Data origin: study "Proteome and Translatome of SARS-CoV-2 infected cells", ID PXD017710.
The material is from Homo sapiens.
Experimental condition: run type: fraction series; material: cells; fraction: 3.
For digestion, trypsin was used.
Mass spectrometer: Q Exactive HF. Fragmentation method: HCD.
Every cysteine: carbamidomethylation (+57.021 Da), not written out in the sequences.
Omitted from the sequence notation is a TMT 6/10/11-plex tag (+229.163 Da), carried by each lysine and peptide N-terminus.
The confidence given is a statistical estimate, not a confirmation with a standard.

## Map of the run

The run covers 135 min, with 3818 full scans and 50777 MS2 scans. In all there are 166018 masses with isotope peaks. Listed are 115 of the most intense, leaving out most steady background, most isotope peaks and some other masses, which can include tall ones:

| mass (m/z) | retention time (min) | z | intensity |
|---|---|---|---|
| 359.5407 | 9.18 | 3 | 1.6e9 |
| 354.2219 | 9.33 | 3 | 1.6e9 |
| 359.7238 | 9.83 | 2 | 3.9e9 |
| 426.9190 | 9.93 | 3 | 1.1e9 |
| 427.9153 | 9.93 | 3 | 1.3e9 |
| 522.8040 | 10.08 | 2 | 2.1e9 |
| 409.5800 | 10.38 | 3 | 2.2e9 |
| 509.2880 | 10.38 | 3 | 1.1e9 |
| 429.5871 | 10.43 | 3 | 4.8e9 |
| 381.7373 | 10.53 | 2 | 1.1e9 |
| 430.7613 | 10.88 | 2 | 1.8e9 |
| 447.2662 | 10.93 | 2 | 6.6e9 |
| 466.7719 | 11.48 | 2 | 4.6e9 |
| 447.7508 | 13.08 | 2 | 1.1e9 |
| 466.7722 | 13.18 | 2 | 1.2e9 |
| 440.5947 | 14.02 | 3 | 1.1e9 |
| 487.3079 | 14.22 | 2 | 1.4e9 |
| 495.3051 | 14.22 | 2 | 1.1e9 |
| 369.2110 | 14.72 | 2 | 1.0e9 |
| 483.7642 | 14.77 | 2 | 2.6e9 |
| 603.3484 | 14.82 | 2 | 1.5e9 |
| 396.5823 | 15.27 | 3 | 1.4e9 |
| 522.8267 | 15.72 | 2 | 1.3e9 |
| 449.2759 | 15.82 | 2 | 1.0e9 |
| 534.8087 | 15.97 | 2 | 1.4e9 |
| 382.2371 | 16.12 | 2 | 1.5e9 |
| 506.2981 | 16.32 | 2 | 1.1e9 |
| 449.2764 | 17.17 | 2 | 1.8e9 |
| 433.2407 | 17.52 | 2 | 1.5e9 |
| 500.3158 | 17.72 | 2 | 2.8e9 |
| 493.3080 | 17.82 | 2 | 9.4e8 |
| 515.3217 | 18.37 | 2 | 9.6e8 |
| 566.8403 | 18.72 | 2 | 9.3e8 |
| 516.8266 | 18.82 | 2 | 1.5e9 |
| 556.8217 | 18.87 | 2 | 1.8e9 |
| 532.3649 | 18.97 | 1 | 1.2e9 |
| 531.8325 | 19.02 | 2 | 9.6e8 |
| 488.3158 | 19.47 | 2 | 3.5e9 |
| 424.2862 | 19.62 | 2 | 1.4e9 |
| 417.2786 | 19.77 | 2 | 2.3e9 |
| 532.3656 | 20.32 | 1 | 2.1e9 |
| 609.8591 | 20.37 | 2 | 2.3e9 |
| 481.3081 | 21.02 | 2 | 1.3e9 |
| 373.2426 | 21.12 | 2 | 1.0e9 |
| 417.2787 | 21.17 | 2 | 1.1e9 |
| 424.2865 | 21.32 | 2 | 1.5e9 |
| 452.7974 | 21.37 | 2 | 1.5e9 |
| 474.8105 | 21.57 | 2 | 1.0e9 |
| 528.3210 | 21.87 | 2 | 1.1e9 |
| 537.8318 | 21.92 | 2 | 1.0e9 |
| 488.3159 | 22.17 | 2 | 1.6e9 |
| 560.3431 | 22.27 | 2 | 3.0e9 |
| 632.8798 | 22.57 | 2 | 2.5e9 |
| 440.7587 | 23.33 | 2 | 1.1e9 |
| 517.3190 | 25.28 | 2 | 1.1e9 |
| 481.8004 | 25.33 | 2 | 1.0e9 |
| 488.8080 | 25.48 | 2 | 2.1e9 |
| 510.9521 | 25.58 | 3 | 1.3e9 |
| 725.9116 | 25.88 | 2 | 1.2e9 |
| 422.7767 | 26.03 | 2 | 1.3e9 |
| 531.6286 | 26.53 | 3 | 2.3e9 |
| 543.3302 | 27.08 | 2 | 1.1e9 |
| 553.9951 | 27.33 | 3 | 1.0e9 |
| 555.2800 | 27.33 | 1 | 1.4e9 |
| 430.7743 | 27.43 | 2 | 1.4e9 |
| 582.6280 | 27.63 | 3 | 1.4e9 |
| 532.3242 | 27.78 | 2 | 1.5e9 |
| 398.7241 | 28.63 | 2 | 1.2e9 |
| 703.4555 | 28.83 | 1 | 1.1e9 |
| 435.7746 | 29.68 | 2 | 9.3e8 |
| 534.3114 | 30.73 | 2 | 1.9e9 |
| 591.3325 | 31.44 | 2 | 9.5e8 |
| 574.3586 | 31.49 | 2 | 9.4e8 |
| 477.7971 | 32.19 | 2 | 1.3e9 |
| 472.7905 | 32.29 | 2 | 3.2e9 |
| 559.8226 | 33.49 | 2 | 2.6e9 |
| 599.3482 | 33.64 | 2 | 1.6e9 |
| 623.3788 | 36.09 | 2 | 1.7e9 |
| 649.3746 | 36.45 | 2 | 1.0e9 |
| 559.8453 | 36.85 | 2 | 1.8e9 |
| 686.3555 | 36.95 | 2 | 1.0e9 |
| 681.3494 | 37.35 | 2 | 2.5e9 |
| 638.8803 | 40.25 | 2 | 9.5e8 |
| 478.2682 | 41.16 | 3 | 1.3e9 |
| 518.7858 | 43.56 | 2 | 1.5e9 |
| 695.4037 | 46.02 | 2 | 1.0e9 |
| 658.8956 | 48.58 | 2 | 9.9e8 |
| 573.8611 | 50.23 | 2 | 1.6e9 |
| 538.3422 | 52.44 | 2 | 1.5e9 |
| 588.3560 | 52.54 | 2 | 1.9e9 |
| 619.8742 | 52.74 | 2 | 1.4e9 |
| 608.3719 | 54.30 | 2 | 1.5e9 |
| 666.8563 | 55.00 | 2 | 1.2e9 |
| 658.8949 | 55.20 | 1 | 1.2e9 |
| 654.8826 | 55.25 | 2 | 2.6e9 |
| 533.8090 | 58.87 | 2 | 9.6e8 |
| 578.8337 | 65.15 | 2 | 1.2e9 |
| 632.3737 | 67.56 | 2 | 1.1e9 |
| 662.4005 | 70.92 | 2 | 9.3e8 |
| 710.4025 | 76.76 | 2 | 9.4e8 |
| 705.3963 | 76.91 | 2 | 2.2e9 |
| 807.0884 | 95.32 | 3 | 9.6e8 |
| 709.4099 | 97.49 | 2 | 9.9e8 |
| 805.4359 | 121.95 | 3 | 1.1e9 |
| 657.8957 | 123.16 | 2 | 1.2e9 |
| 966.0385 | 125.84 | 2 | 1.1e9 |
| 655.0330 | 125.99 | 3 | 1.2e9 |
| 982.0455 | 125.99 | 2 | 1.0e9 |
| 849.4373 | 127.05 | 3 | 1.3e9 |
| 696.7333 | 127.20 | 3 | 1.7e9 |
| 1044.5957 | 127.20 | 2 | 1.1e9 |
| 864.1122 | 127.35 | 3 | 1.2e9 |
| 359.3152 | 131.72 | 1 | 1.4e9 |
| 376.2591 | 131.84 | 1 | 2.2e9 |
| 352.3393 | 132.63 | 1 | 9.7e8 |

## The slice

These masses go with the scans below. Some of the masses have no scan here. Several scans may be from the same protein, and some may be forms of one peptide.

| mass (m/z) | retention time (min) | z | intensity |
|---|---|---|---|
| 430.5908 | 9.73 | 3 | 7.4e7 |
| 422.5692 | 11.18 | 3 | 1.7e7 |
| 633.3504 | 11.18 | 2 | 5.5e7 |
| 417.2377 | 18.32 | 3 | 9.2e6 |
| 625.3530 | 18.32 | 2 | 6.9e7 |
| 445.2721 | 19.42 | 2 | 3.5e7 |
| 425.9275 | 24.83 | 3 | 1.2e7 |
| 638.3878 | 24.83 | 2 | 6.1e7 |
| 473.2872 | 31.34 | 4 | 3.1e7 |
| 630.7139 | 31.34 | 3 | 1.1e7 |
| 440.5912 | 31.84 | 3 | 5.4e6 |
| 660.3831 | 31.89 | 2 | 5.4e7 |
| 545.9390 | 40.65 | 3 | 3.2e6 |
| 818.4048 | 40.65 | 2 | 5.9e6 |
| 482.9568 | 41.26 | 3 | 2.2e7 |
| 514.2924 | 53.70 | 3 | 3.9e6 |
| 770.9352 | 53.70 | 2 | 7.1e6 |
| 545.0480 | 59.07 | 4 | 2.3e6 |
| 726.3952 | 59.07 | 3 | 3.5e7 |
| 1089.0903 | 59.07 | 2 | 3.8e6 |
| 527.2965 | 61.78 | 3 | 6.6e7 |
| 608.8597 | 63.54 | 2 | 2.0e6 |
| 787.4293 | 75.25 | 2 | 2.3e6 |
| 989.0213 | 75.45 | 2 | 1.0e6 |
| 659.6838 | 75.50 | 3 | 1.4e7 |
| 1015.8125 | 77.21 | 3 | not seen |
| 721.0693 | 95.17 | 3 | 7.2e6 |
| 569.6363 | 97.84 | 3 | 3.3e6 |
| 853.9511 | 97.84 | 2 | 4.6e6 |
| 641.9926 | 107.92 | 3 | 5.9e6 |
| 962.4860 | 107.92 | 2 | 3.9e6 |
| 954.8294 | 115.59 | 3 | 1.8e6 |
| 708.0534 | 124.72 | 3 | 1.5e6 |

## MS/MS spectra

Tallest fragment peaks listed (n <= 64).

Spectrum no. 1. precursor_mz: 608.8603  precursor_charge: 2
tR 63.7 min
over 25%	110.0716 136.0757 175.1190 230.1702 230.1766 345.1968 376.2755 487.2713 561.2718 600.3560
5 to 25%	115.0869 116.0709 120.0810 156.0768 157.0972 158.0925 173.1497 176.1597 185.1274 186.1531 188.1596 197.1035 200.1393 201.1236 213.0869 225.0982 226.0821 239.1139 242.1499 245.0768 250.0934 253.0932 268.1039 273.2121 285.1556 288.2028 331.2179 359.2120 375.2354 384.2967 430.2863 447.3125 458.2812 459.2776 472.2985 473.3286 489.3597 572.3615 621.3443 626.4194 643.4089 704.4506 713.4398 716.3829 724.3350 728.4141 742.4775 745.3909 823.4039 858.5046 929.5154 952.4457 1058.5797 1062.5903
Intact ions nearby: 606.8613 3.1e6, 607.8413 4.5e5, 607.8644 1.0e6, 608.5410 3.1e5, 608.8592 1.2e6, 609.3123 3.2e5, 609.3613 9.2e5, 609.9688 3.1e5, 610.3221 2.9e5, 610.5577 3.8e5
Peak assignments:
175.1190 → y1
288.2028 → y2
375.2354 → y3
858.5046 → y7
359.2120 → b1
472.2985 → b2
600.3560 → b3
713.4398 → b4
929.5154 → b6
158.0925 → y1-NH3
331.2179 → a1
572.3615 → a3
230.1702 → intact tag
Match: EIQLESLR, high

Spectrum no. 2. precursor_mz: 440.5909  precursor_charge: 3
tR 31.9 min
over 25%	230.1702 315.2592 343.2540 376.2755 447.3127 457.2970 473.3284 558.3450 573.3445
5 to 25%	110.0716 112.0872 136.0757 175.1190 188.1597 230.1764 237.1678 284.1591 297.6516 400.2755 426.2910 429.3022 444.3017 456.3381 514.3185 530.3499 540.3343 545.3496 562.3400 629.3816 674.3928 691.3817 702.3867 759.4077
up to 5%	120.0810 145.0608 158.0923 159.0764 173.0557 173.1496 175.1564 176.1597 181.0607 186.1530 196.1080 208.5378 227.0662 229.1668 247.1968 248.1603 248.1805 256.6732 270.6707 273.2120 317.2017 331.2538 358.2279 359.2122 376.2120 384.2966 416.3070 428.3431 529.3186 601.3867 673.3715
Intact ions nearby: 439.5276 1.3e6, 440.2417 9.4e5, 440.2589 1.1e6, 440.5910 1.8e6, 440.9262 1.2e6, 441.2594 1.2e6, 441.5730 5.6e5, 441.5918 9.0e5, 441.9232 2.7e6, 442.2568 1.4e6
Peak assignments:
376.2755 → y1
447.3127 → y2
562.3400 → y3
691.3817 → y4
343.2540 → b1
457.2970 → b2
558.3450 → b3
629.3816 → b4
673.3715 → y4-H2O
540.3343 → b3-H2O
315.2592 → a1
429.3022 → a2
530.3499 → a3
601.3867 → a4
230.1702 → intact tag
Match: LNTAEDAK, high

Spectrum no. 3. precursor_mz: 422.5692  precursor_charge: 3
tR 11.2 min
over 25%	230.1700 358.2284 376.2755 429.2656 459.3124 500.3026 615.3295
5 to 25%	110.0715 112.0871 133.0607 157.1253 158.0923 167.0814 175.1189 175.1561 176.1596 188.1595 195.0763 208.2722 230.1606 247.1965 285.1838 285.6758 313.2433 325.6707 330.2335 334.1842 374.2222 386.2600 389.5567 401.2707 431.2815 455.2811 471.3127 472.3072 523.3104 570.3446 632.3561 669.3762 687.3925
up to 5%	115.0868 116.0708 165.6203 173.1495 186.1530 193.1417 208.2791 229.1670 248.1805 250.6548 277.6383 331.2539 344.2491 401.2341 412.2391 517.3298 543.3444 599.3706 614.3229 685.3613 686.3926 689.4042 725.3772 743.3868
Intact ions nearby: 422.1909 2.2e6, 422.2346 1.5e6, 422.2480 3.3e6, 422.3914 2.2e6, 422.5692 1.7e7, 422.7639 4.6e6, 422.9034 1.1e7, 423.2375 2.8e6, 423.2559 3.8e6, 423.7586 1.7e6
Peak assignments:
376.2755 → y1
523.3104 → y2
358.2284 → b1
429.2656 → b2
500.3026 → b3
615.3295 → b4
743.3868 → b5
459.3124 → y2-CH4SO
412.2391 → b2-NH3
725.3772 → b5-H2O
330.2335 → a1
401.2707 → a2
472.3072 → a3
401.2341 → precursor-CH4SO³⁺
230.1700 → intact tag
Match: QAADQM[Oxidation]K, high

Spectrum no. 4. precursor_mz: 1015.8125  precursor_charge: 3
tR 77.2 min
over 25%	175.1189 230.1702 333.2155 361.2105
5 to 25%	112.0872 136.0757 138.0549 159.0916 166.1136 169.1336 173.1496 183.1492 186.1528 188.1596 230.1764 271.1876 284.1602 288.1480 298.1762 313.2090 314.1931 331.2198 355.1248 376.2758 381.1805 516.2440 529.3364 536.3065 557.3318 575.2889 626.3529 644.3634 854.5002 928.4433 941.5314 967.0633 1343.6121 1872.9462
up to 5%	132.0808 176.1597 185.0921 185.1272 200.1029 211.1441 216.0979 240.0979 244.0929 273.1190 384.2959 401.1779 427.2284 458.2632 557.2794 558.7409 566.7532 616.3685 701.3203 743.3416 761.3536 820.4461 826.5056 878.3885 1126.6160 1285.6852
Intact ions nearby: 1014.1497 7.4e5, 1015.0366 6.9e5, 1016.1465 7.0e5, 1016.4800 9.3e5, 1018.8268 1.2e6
Peak assignments:
175.1189 → y1
331.2198 → y2
166.1136 → y2²⁺
575.2889 → y4
288.1480 → y4²⁺
761.3536 → y6
381.1805 → y6²⁺
566.7532 → y9²⁺
361.2105 → b1
458.2632 → b2
557.3318 → b3
644.3634 → b4
854.5002 → b6
941.5314 → b7
1126.6160 → b9
313.2090 → y2-H2O
314.1931 → y2-NH3
557.2794 → y4-H2O
743.3416 → y6-H2O
626.3529 → b4-H2O
333.2155 → a1
529.3364 → a3
616.3685 → a4
826.5056 → a6
183.1492 → int PI-CO
185.0921 → int SP
200.1029 → int AQ
211.1441 → int PI
216.0979 → int SQ
244.0929 → int DQ
273.1190 → int SQG
284.1602 → int PVS
298.1762 → int SPI
401.1779 → int EDR
112.0872 → Imm-R-NH3
159.0916 → Imm-W
230.1702 → intact tag
Match: MPVSPISQGASWAQEDQQDADEDRR, high

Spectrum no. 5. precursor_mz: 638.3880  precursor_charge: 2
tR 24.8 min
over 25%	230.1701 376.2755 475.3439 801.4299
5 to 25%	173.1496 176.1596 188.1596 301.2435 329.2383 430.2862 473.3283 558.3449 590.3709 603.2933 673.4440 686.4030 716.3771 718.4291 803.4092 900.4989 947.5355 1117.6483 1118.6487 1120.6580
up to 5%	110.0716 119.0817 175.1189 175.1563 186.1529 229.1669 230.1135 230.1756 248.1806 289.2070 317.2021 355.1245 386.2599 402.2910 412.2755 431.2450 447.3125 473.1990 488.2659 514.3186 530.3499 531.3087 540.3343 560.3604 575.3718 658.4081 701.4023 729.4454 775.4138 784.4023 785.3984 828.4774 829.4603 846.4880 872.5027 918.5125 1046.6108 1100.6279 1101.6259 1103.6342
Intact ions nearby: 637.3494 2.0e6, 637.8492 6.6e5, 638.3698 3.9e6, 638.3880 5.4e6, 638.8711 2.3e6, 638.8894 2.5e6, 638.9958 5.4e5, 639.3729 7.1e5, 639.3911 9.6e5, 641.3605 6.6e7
Peak assignments:
376.2755 → y1
475.3439 → y2
590.3709 → y3
718.4291 → y4
846.4880 → y5
947.5355 → y6
329.2383 → b1
430.2862 → b2
558.3449 → b3
686.4030 → b4
801.4299 → b5
900.4989 → b6
701.4023 → y4-NH3
828.4774 → y5-H2O
829.4603 → y5-NH3
412.2755 → b2-H2O
540.3343 → b3-H2O
784.4023 → b5-NH3
301.2435 → a1
402.2910 → a2
530.3499 → a3
658.4081 → a4
872.5027 → a6
230.1135 → int TQ
473.1990 → int TQQD
230.1701 → intact tag
Match: VTQQDVK, high

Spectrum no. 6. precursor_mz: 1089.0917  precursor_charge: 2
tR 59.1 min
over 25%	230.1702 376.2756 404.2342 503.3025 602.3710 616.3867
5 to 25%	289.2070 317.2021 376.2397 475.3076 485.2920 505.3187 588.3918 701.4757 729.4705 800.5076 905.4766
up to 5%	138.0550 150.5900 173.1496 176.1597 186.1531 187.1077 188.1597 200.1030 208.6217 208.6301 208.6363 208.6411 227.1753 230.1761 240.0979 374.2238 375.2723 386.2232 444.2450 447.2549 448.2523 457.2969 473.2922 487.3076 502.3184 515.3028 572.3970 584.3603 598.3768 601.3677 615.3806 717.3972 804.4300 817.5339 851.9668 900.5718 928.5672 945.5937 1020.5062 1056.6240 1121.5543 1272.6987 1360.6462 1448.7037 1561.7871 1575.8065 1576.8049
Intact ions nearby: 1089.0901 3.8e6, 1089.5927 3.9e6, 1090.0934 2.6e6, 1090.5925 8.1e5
Peak assignments:
376.2756 → y1
505.3187 → y2
602.3710 → y3
717.3972 → y4
804.4300 → y5
905.4766 → y6
1020.5062 → y7
1121.5543 → y8
1448.7037 → y11
1561.7871 → y12
317.2021 → b1
404.2342 → b2
503.3025 → b3
616.3867 → b4
729.4705 → b5
800.5076 → b6
928.5672 → b7
1056.6240 → b8
1272.6987 → b10
1575.8065 → b13
487.3076 → y2-H2O
584.3603 → y3-H2O
1360.6462 → y10-NH3
386.2232 → b2-H2O
485.2920 → b3-H2O
598.3768 → b4-H2O
289.2070 → a1
376.2397 → a2
475.3076 → a3
588.3918 → a4
701.4757 → a5
900.5718 → a7
187.1077 → int SV
200.1030 → int AQ
227.1753 → int LI
230.1702 → intact tag
1576.8049 → b13 iso1
Match: SSVLIAQQTDTSDPEK, high

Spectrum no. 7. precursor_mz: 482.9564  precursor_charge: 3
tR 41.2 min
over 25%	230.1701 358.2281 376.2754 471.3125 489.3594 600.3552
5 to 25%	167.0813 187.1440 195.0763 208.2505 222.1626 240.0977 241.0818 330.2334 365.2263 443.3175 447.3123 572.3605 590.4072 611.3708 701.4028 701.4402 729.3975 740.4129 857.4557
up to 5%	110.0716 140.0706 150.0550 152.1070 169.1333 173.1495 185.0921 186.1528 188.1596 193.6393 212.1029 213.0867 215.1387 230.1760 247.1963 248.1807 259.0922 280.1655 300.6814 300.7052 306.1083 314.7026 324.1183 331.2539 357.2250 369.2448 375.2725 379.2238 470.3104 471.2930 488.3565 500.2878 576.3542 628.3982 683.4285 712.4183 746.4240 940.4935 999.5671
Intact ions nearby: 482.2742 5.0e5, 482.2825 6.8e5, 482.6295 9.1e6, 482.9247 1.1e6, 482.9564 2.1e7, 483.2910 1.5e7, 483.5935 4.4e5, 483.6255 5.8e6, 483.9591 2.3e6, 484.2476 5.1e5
Peak assignments:
376.2754 → y1
489.3594 → y2
590.4072 → y3
358.2281 → b1
471.3125 → b2
600.3552 → b3
729.3975 → b4
857.4557 → b5
701.4402 → y4-NH3
940.4935 → b6-H2O
330.2334 → a1
443.3175 → a2
572.3605 → a3
701.4028 → a4
187.1440 → int TI-CO
215.1387 → int TI
241.0818 → int EE-H2O
259.0922 → int EE
230.1701 → intact tag
Match: QIEEQTIK, high

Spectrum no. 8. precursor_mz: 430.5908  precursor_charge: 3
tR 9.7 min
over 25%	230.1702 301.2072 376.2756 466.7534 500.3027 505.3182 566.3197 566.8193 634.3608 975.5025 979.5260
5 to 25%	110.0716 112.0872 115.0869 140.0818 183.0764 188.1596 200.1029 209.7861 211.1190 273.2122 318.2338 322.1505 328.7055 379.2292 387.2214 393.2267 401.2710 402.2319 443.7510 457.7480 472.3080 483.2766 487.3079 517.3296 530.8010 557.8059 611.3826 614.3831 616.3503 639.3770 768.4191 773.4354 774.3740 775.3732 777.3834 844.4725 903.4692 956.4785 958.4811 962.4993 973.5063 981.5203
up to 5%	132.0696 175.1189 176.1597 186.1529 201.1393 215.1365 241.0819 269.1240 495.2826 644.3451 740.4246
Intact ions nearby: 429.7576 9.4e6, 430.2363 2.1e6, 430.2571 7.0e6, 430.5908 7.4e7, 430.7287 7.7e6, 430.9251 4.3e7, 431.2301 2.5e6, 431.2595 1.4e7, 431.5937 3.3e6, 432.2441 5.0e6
Peak assignments:
376.2756 → y1
505.3182 → y2
634.3608 → y3
495.2826 → y6²⁺
301.2072 → b1
500.3027 → b3
328.7055 → b4²⁺
393.2267 → b5²⁺
457.7480 → b6²⁺
487.3079 → y2-H2O
616.3503 → y3-H2O
773.4354 → y4-NH3
387.2214 → y4-NH3²⁺
844.4725 → y5-NH3
483.2766 → b3-NH3
639.3770 → b4-NH3
768.4191 → b5-NH3
273.2122 → a1
401.2710 → a2
472.3080 → a3
112.0872 → Imm-R-NH3
230.1702 → intact tag
Match: AQAREEK, high

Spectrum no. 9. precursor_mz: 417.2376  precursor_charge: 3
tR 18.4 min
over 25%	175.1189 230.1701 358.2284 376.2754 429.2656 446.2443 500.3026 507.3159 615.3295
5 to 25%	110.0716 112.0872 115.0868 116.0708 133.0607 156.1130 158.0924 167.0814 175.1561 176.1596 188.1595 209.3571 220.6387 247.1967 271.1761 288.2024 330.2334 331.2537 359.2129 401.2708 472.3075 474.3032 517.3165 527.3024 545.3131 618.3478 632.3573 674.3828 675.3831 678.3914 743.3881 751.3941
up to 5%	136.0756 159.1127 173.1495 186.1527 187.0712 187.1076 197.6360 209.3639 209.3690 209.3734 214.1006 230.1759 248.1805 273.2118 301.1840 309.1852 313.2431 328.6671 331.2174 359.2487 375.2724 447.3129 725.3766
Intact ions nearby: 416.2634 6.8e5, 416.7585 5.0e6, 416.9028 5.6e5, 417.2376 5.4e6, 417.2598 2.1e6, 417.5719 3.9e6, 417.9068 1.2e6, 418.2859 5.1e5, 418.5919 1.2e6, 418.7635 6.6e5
Against scan 3, this peptide measures about 15.99 Da lighter. The peaks in common include that scan's b1, b2, b3, b4, b5 and y1. Moved by the same mass: scan 3's y2 to 507.3159.
Peak assignments:
376.2754 → y1
507.3159 → y2
358.2284 → b1
429.2656 → b2
500.3026 → b3
615.3295 → b4
743.3881 → b5
359.2487 → y1-NH3
618.3478 → y3-NH3
725.3766 → b5-H2O
330.2334 → a1
401.2708 → a2
472.3075 → a3
187.0712 → int AD
230.1701 → intact tag
Match: QAADQMK, high

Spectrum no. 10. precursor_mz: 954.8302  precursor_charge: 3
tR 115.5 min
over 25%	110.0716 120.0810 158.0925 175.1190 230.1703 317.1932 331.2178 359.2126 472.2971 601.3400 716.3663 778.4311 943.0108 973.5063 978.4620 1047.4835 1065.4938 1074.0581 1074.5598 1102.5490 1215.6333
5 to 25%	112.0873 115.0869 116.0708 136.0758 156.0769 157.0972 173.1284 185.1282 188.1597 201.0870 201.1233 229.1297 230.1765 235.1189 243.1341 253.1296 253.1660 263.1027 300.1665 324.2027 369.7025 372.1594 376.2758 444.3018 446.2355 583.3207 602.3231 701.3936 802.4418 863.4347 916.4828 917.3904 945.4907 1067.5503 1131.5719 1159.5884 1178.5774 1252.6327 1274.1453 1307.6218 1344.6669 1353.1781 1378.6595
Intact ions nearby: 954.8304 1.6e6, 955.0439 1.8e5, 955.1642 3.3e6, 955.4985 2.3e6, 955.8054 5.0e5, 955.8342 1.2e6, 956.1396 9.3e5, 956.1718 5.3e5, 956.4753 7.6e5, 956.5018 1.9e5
Peak assignments:
175.1190 → y1
317.1932 → y3
446.2355 → y4
602.3231 → y6
701.3936 → y7
802.4418 → y8
916.4828 → y9
973.5063 → y10
1102.5490 → y11
1215.6333 → y12
778.4311 → y15²⁺
943.0108 → y18²⁺
1074.0581 → y20²⁺
1131.5719 → y21²⁺
1252.6327 → y23²⁺
359.2126 → b1
472.2971 → b2
601.3400 → b3
716.3663 → b4
863.4347 → b5
978.4620 → b6
1065.4938 → b7
1178.5774 → b8
1307.6218 → b9
1378.6595 → b10
945.4907 → b14²⁺
1159.5884 → b19²⁺
158.0925 → y1-NH3
229.1297 → y2-NH3
300.1665 → y3-NH3
1047.4835 → b7-H2O
331.2178 → a1
444.3018 → a2
157.0972 → int VG
173.1284 → int SL-CO
185.1282 → int AL
201.0870 → int EA
201.1233 → int SL
243.1341 → int IE
263.1027 → int DF
112.0873 → Imm-R-NH3
120.0810 → Imm-F
230.1703 → intact tag
1074.5598 → y20²⁺ iso1
Match: EIEDFDSLEALRLEGNTVGVEAAR, high

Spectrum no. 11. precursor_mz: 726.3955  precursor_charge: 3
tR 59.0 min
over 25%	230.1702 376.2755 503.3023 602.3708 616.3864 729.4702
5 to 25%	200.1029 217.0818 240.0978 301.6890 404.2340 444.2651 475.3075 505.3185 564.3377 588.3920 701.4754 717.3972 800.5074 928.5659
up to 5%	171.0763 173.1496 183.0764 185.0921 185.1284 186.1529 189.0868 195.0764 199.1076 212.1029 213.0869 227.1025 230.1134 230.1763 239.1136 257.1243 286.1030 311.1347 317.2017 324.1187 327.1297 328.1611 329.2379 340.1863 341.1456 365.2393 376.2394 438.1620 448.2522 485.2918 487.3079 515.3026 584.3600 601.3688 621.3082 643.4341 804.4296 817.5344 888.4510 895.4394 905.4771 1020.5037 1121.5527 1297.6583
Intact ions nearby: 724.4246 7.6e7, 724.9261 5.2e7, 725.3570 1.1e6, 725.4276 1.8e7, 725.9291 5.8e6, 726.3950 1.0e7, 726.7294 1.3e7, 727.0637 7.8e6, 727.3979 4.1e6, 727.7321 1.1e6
Same neutral mass as scan 6, in a different charge state and at about the same time. The peaks in common include that scan's y1, y2, y3, y4, y5, y6, y7 and y8.
Peak assignments:
376.2755 → y1
505.3185 → y2
602.3708 → y3
301.6890 → y3²⁺
717.3972 → y4
804.4296 → y5
905.4771 → y6
1020.5037 → y7
1121.5527 → y8
317.2017 → b1
404.2340 → b2
503.3023 → b3
616.3864 → b4
729.4702 → b5
800.5074 → b6
928.5659 → b7
487.3079 → y2-H2O
584.3600 → y3-H2O
888.4510 → y6-NH3
485.2918 → b3-H2O
376.2394 → a2
475.3075 → a3
588.3920 → a4
701.4754 → a5
171.0763 → int TS-H2O
185.0921 → int DP-CO
185.1284 → int IA
189.0868 → int TS
199.1076 → int PE-CO
200.1029 → int AQ
212.1029 → int QT-H2O
213.0869 → int DP
217.0818 → int TD
227.1025 → int PE
230.1134 → int QT
257.1243 → int QQ
328.1611 → int AQQ
230.1702 → intact tag
Match: SSVLIAQQTDTSDPEK, high

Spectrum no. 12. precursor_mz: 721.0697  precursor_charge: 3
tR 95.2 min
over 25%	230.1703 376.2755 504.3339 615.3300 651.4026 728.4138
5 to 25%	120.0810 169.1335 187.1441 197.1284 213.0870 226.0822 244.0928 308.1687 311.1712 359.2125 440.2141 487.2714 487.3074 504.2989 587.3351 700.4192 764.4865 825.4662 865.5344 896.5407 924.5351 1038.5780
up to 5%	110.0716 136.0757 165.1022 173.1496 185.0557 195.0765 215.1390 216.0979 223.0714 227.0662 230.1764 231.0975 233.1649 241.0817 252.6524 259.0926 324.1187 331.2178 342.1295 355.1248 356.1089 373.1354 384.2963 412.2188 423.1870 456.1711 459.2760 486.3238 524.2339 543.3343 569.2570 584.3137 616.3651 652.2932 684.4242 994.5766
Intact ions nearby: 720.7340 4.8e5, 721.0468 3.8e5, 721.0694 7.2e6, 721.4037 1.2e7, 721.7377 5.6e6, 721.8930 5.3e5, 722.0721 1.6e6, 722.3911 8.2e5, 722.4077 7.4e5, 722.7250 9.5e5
Peak assignments:
376.2755 → y1
504.3339 → y2
651.4026 → y3
764.4865 → y4
865.5344 → y5
994.5766 → y6
359.2125 → b1
487.2714 → b2
615.3300 → b3
728.4138 → b4
825.4662 → b5
924.5351 → b6
1038.5780 → b7
486.3238 → y2-H2O
487.3074 → y2-NH3
331.2178 → a1
459.2760 → a2
587.3351 → a3
700.4192 → a4
896.5407 → a6
169.1335 → int PV-CO
187.1441 → int TL-CO
197.1284 → int PV
213.0870 → int ET-H2O
215.1390 → int TL
216.0979 → int NE-CO
226.0822 → int NE-H2O
231.0975 → int ET
241.0817 → int EE-H2O
244.0928 → int NE
259.0926 → int EE
311.1712 → int PVN
355.1248 → int NEE-H2O
373.1354 → int NEE
440.2141 → int PVNE
569.2570 → int PVNEE
120.0810 → Imm-F
230.1703 → intact tag
Match: EQQLPVNEETLFQK, high

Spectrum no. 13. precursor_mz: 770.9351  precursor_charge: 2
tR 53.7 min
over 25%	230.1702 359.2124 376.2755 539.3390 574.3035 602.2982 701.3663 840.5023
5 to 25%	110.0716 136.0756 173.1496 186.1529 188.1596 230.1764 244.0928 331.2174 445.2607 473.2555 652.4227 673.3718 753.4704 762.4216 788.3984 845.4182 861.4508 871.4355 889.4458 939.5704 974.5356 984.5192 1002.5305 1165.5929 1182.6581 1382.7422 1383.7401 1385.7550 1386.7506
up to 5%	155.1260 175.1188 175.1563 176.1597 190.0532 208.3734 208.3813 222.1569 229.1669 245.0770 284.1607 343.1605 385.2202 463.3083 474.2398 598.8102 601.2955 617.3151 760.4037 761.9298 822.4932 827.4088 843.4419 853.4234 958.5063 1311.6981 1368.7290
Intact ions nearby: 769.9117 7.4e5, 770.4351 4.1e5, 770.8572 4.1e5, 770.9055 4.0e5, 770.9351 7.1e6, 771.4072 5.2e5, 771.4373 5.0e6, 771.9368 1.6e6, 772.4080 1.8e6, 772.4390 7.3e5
Peak assignments:
376.2755 → y1
539.3390 → y2
652.4227 → y3
753.4704 → y4
840.5023 → y5
939.5704 → y6
1182.6581 → y8
359.2124 → b1
473.2555 → b2
602.2982 → b3
701.3663 → b4
788.3984 → b5
889.4458 → b6
1002.5305 → b7
1165.5929 → b8
822.4932 → y5-H2O
871.4355 → b6-H2O
984.5192 → b7-H2O
331.2174 → a1
445.2607 → a2
574.3035 → a3
673.3718 → a4
760.4037 → a5
861.4508 → a6
974.5356 → a7
761.9298 → precursor-H2O²⁺
762.4216 → precursor-NH3²⁺
244.0928 → int NE
343.1605 → int NEV
136.0756 → Imm-Y
230.1702 → intact tag
Match: ENEVSTLYK, high

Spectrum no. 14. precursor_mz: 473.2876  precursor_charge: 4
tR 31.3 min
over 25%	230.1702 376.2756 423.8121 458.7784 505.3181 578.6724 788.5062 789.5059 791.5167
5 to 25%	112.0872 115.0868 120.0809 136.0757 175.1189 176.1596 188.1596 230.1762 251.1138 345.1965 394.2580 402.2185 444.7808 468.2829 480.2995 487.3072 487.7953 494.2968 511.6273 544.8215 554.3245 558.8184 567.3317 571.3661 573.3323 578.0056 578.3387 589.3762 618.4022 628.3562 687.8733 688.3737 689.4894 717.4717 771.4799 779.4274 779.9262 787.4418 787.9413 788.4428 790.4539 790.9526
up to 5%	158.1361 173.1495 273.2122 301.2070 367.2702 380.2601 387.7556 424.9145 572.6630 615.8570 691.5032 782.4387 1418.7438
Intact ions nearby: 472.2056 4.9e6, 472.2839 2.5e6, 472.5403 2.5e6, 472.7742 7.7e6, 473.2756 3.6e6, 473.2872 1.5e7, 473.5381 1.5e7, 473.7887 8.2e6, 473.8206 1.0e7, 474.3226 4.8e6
Peak assignments:
376.2756 → y1
505.3181 → y2
618.4022 → y3
387.7556 → y4²⁺
487.7953 → y6²⁺
301.2070 → b1
394.2580 → b3²⁺
458.7784 → b4²⁺
494.2968 → b5²⁺
558.8184 → b6²⁺
424.9145 → b7³⁺
487.3072 → y2-H2O
628.3562 → b7-NH3²⁺
273.2122 → a1
112.0872 → Imm-R-NH3
230.1702 → intact tag
Match: AKEEAERLEK, high

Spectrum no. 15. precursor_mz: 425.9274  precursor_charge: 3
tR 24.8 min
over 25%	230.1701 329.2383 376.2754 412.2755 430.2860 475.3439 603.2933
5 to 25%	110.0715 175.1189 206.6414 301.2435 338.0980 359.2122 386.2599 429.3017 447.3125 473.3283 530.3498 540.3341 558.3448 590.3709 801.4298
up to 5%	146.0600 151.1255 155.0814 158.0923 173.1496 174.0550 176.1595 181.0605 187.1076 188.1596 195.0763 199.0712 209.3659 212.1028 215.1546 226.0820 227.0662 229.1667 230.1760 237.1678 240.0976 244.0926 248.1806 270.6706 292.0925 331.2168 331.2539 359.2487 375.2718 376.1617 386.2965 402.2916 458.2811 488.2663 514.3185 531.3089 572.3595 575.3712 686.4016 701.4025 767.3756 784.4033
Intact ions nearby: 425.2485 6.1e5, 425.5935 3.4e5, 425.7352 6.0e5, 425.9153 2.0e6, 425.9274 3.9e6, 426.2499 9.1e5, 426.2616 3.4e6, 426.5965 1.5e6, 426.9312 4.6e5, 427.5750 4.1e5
The same neutral mass as scan 5, at another charge and at about the same time. Shared peaks include that scan's b1, b2, b3, b4, b5, y1, y2 and y3.
Peak assignments:
376.2754 → y1
475.3439 → y2
590.3709 → y3
329.2383 → b1
430.2860 → b2
558.3448 → b3
686.4016 → b4
801.4298 → b5
359.2487 → y1-NH3
572.3595 → y3-H2O
701.4025 → y4-NH3
412.2755 → b2-H2O
540.3341 → b3-H2O
784.4033 → b5-NH3
301.2435 → a1
402.2916 → a2
530.3498 → a3
244.0926 → int QD
230.1701 → intact tag
Match: VTQQDVK, high

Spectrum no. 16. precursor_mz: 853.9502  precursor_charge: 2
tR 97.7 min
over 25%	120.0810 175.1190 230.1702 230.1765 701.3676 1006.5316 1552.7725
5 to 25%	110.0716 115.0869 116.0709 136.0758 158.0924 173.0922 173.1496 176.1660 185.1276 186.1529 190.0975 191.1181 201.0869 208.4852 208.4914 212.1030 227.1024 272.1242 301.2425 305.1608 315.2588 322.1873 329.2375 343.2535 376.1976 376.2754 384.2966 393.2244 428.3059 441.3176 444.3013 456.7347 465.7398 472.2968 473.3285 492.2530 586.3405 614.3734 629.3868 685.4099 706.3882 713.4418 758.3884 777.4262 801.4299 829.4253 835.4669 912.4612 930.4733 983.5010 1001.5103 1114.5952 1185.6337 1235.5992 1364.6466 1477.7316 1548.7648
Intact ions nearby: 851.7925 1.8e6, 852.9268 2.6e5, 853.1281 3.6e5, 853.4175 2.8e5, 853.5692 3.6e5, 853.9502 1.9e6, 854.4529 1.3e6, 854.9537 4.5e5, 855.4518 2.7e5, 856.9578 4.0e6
Peak assignments:
175.1190 → y1
322.1873 → y2
393.2244 → y3
706.3882 → y6
777.4262 → y7
1006.5316 → y10
1235.5992 → y12
1364.6466 → y13
343.2535 → b1
472.2968 → b2
586.3405 → b3
701.3676 → b4
758.3884 → b5
829.4253 → b6
930.4733 → b7
1001.5103 → b8
1114.5952 → b9
1185.6337 → b10
158.0924 → y1-NH3
305.1608 → y2-NH3
376.1976 → y3-NH3
912.4612 → b7-H2O
983.5010 → b8-H2O
315.2588 → a1
444.3013 → a2
801.4299 → a6
173.0922 → int AT
185.1276 → int AL
201.0869 → int AE
272.1242 → int AEA
120.0810 → Imm-F
230.1702 → intact tag
Match: LENDGATALAEAFR, high

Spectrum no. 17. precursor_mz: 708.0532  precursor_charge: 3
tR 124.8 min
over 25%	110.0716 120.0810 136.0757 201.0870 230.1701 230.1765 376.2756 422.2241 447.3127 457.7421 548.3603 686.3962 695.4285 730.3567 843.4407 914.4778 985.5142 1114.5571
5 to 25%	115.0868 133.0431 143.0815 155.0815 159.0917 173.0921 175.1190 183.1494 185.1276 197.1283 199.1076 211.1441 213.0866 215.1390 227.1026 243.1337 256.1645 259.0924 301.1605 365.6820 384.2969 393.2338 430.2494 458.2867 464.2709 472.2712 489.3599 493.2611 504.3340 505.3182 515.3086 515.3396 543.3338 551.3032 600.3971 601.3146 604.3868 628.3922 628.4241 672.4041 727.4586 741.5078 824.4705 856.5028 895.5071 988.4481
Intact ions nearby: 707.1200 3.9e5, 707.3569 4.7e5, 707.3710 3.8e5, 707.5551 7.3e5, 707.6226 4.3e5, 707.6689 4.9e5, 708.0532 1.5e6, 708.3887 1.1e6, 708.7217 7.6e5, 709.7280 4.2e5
Peak assignments:
376.2756 → y1
447.3127 → y2
548.3603 → y3
695.4285 → y4
824.4705 → y5
895.5071 → y6
472.2712 → b2
601.3146 → b3
730.3567 → b4
843.4407 → b5
914.4778 → b6
985.5142 → b7
1114.5571 → b8
115.0868 → int AA-CO
143.0815 → int AA
155.0815 → int TA-H2O
173.0921 → int TA
185.1276 → int LA
201.0870 → int AE
215.1390 → int Q[Deamidated]L-CO
243.1337 → int Q[Deamidated]L
256.1645 → int LAA
259.0924 → int EQ[Deamidated]
120.0810 → Imm-F
230.1701 → intact tag
Match: NQEQ[Deamidated]LAAELAEFTAK, high

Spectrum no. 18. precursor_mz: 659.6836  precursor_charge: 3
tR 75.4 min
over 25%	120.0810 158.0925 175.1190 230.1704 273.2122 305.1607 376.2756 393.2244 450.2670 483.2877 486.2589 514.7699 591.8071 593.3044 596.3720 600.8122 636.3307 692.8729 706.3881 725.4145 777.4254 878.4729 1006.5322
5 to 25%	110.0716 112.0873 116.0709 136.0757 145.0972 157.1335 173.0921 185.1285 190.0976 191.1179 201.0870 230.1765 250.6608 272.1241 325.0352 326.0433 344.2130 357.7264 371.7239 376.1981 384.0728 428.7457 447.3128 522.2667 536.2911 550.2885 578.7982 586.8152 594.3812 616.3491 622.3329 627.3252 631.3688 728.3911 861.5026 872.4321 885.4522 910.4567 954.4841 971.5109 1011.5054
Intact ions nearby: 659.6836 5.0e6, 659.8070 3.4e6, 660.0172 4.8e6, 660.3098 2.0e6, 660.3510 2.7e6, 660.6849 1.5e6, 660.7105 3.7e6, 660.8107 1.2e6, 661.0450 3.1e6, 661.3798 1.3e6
Compared with scan 16, the neutral mass is about 270.14 Da heavier. Recurring here: that scan's y1, y3, y6, y7 and y10. Moved by the same mass: that scan's b4 to 971.5109 (b6 here).
Peak assignments:
175.1190 → y1
393.2244 → y3
522.2667 → y4
593.3044 → y5
706.3881 → y6
777.4254 → y7
878.4729 → y8
1006.5322 → y10
344.2130 → b1
250.6608 → b2²⁺
371.7239 → b4²⁺
428.7457 → b5²⁺
971.5109 → b6
486.2589 → b6²⁺
514.7699 → b7²⁺
550.2885 → b8²⁺
600.8122 → b9²⁺
636.3307 → b10²⁺
692.8729 → b11²⁺
728.3911 → b12²⁺
158.0925 → y1-NH3
305.1607 → y2-NH3
376.1981 → y3-NH3
483.2877 → b2-NH3
596.3720 → b3-NH3
725.4145 → b4-NH3
954.4841 → b6-NH3
1011.5054 → b7-NH3
591.8071 → b9-H2O²⁺
627.3252 → b10-H2O²⁺
145.0972 → int AT-CO
157.1335 → int AL-CO
173.0921 → int AT
185.1285 → int AL
201.0870 → int AE
272.1241 → int AEA
112.0873 → Imm-R-NH3
120.0810 → Imm-F
230.1704 → intact tag
Match: NRLENDGATALAEAFR, high

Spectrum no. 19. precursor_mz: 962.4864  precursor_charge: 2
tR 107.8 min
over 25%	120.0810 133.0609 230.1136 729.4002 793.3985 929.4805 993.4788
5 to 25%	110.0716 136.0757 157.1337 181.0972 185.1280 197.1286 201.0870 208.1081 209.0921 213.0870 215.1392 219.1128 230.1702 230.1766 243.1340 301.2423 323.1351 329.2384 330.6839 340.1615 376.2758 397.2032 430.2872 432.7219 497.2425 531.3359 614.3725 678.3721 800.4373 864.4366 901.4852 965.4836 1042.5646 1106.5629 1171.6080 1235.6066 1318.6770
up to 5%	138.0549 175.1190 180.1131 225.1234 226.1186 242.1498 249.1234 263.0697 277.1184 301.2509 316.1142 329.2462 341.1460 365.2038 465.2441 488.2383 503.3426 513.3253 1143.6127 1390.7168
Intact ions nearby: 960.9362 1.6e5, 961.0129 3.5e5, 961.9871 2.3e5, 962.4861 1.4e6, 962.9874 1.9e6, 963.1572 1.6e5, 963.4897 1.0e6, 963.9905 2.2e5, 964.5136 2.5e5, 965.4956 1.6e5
Peak assignments:
133.0609 → y1
230.1136 → y2
329.2384 → b1
430.2872 → b2
531.3359 → b3
678.3721 → b4
793.3985 → b5
864.4366 → b6
993.4788 → b7
1106.5629 → b8
1235.6066 → b9
213.0870 → y2-NH3
340.1615 → y3-H2O
341.1460 → y3-NH3
513.3253 → b3-H2O
614.3725 → b4-CH4SO
729.4002 → b5-CH4SO
800.4373 → b6-CH4SO
929.4805 → b7-CH4SO
1042.5646 → b8-CH4SO
1171.6080 → b9-CH4SO
1318.6770 → b10-CH4SO
301.2423 → a1
503.3426 → a3
965.4836 → a7
157.1337 → int AI-CO
185.1280 → int AI
201.0870 → int AE
215.1392 → int EL-CO
219.1128 → int FA
225.1234 → int EL-H2O
226.1186 → int QP
242.1498 → int IQ
243.1340 → int EL
249.1234 → int EF-CO
263.0697 → int M[Oxidation]D
277.1184 → int EF
316.1142 → int DAE
120.0810 → Imm-F
230.1702 → intact tag
Match: VTTM[Oxidation]DAELEFAIQPN, high

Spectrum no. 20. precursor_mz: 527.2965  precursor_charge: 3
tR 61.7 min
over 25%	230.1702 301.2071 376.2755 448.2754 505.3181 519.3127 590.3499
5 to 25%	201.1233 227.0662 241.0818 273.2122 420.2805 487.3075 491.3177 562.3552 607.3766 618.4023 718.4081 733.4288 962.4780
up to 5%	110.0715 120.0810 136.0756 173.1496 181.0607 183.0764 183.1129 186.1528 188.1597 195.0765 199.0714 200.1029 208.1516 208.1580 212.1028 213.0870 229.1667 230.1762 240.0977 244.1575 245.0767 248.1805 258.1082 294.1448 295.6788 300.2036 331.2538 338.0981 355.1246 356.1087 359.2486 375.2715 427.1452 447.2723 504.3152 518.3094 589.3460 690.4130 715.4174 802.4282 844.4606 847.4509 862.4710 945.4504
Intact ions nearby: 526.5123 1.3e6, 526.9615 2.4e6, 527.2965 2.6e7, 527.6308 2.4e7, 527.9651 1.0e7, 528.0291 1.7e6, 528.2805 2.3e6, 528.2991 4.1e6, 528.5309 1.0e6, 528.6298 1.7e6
Peak assignments:
376.2755 → y1
505.3181 → y2
618.4023 → y3
733.4288 → y4
862.4710 → y5
301.2071 → b1
448.2754 → b2
519.3127 → b3
590.3499 → b4
718.4081 → b5
847.4509 → b6
962.4780 → b7
359.2486 → y1-NH3
487.3075 → y2-H2O
244.1575 → y2-H2O²⁺
715.4174 → y4-H2O
844.4606 → y5-H2O
945.4504 → b7-NH3
273.2122 → a1
420.2805 → a2
491.3177 → a3
562.3552 → a4
690.4130 → a5
200.1029 → int AQ
227.0662 → int ED-H2O
240.0977 → int QE-H2O
245.0767 → int ED
258.1082 → int QE
120.0810 → Imm-F
230.1702 → intact tag
Match: AFAAQEDLEK, high

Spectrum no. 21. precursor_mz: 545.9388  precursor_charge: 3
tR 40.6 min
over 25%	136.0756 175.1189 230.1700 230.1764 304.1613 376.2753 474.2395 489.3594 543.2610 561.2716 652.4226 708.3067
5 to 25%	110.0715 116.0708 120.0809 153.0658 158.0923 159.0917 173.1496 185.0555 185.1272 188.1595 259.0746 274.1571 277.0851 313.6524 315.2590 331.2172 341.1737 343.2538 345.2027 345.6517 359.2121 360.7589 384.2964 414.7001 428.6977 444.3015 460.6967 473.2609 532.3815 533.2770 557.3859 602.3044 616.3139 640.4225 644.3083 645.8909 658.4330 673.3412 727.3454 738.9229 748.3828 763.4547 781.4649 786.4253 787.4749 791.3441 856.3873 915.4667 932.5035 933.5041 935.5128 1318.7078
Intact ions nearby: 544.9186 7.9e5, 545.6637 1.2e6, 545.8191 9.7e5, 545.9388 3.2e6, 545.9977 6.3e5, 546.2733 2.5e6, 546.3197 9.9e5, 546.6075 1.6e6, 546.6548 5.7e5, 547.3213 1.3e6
Peak assignments:
376.2753 → y1
489.3594 → y2
652.4226 → y3
781.4649 → y4
359.2121 → b1
474.2395 → b2
561.2716 → b3
708.3067 → b4
763.4547 → y4-H2O
543.2610 → b3-H2O
644.3083 → b4-CH4SO
791.3441 → b5-CH4SO
331.2172 → a1
533.2770 → a3
259.0746 → int M[Oxidation]E-H2O
277.0851 → int M[Oxidation]E
136.0756 → Imm-Y
230.1700 → intact tag
Match: EDSM[Oxidation]M[Oxidation]EYLK, high
Looks chimeric with: LTLTEER, charge 2, m/z 545.82; its peaks: y1 175.1189, y2 304.1613, b2 444.3015, b3 557.3859, b4 658.4330, y6 748.3828, b5 787.4749

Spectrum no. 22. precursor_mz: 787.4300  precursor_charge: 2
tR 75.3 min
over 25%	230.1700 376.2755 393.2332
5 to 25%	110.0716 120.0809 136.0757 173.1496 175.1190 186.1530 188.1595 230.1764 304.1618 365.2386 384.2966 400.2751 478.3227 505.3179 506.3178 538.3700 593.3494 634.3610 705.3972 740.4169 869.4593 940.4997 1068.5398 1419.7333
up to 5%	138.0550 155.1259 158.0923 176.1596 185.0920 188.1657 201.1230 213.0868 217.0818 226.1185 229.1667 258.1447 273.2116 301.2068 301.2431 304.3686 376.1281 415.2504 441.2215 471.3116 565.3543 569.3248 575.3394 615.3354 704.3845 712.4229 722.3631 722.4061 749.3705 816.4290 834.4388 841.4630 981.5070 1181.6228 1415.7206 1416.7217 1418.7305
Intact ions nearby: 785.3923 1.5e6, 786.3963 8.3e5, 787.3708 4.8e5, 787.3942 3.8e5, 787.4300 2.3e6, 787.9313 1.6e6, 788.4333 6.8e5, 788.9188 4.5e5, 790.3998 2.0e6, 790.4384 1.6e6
Peak assignments:
376.2755 → y1
505.3179 → y2
634.3610 → y3
705.3972 → y4
834.4388 → y5
981.5070 → y6
1068.5398 → y7
1181.6228 → y8
393.2332 → b1
506.3178 → b2
593.3494 → b3
740.4169 → b4
869.4593 → b5
940.4997 → b6
816.4290 → y5-H2O
575.3394 → b3-H2O
722.4061 → b4-H2O
365.2386 → a1
478.3227 → a2
565.3543 → a3
712.4229 → a4
841.4630 → a5
201.1230 → int LS
120.0809 → Imm-F
136.0757 → Imm-Y
230.1700 → intact tag
Match: YLSFEAEEK, high

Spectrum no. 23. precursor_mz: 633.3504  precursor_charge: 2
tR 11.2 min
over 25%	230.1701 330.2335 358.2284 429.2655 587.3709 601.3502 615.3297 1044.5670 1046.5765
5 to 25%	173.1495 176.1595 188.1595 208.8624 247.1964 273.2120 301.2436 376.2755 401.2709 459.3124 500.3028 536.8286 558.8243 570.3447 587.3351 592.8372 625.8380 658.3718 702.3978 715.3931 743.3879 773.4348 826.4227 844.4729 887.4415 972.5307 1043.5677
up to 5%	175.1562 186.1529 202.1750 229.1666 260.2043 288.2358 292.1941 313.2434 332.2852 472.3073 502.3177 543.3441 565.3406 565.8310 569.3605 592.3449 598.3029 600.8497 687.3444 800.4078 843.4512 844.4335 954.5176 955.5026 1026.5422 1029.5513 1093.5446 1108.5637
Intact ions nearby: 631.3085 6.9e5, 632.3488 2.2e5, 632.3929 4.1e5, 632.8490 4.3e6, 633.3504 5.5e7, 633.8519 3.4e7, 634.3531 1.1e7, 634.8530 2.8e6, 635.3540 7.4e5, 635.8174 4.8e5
Same neutral mass as scan 3, in a different charge state and at about the same time. Shared peaks include scan 3's b1, b2, b3, b4, b5 and y1.
Peak assignments:
376.2755 → y1
358.2284 → b1
429.2655 → b2
500.3028 → b3
615.3297 → b4
743.3879 → b5
459.3124 → y2-CH4SO
587.3709 → y3-CH4SO
702.3978 → y4-CH4SO
773.4348 → y5-CH4SO
844.4729 → y6-CH4SO
598.3029 → b4-NH3
826.4227 → b6-CH4SO
330.2335 → a1
401.2709 → a2
472.3073 → a3
587.3351 → a4
715.3931 → a5
601.3502 → precursor-CH4SO²⁺
230.1701 → intact tag
Match: QAADQM[Oxidation]K, high

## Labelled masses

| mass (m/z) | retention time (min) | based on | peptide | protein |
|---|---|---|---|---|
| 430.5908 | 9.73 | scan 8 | AQAREEK | RDX (or a close relative) |
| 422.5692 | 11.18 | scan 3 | QAADQM[Oxidation]K | RDX |
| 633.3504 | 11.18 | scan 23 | QAADQM[Oxidation]K | RDX |
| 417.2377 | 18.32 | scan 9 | QAADQMK | RDX |
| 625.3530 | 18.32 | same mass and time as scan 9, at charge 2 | QAADQMK | RDX |
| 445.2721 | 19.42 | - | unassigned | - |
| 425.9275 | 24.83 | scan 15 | VTQQDVK | RDX |
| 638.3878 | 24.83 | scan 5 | VTQQDVK | RDX |
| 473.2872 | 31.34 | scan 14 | AKEEAERLEK | RDX |
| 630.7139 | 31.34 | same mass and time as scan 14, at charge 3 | AKEEAERLEK | RDX |
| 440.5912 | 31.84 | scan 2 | LNTAEDAK | RANGAP1 |
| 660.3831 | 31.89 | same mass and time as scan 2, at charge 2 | LNTAEDAK | RANGAP1 |
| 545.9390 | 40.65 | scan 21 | EDSM[Oxidation]M[Oxidation]EYLK | RDX |
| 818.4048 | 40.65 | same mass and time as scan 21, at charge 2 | EDSM[Oxidation]M[Oxidation]EYLK | RDX |
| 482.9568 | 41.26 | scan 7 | QIEEQTIK | RDX |
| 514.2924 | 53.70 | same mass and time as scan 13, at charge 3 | ENEVSTLYK | MLKL |
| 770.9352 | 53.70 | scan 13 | ENEVSTLYK | MLKL |
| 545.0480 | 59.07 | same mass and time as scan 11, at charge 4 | SSVLIAQQTDTSDPEK | RANGAP1 |
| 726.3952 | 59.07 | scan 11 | SSVLIAQQTDTSDPEK | RANGAP1 |
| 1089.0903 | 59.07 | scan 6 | SSVLIAQQTDTSDPEK | RANGAP1 |
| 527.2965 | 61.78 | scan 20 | AFAAQEDLEK | RDX |
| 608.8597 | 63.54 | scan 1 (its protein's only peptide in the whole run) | EIQLESLR | CEP85 (rests on one peptide) |
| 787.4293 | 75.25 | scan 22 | YLSFEAEEK | POGZ |
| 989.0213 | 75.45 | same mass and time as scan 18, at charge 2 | NRLENDGATALAEAFR | RANGAP1 |
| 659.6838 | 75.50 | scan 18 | NRLENDGATALAEAFR | RANGAP1 |
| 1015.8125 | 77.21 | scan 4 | MPVSPISQGASWAQEDQQDADEDRR | MLKL |
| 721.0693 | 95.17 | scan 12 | EQQLPVNEETLFQK | POGZ |
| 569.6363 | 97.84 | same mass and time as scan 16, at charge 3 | LENDGATALAEAFR | RANGAP1 |
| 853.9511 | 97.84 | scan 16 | LENDGATALAEAFR | RANGAP1 |
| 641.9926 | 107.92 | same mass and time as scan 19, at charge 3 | VTTM[Oxidation]DAELEFAIQPN | RDX (or a close relative) |
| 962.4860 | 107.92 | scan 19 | VTTM[Oxidation]DAELEFAIQPN | RDX (or a close relative) |
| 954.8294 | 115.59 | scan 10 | EIEDFDSLEALRLEGNTVGVEAAR | RANGAP1 |
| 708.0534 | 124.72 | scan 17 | NQEQ[Deamidated]LAAELAEFTAK | RDX |

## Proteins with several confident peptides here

- Scans 2, 6, 10, 11, 16 and 18: 5 peptides of Ran GTPase-activating protein 1 (RANGAP1, P46060). These scans cover residues 32-39, 44-67, 190-205 and 453-468 of its 587 residues.
- Scans 3, 5, 7, 8, 9, 14, 15, 17, 19, 20, 21 and 23: 9 peptides of Radixin (RDX, P35241). These scans cover residues 9-23, 65-71, 185-193, 307-313, 353-360, 382-391, 406-427 and 449-458 of its 583 residues. 2 of the peptides could also come from a close relative.
- Scans 4 and 13: 2 peptides of Mixed lineage kinase domain-like protein (MLKL, Q8NB16). These scans cover residues 122-146 and 211-219 of its 471 residues.
- Scans 12 and 22: 2 peptides of Pogo transposable element with ZNF domain (POGZ, Q7Z3K3). These scans cover residues 1022-1030 and 1040-1053 of its 1410 residues.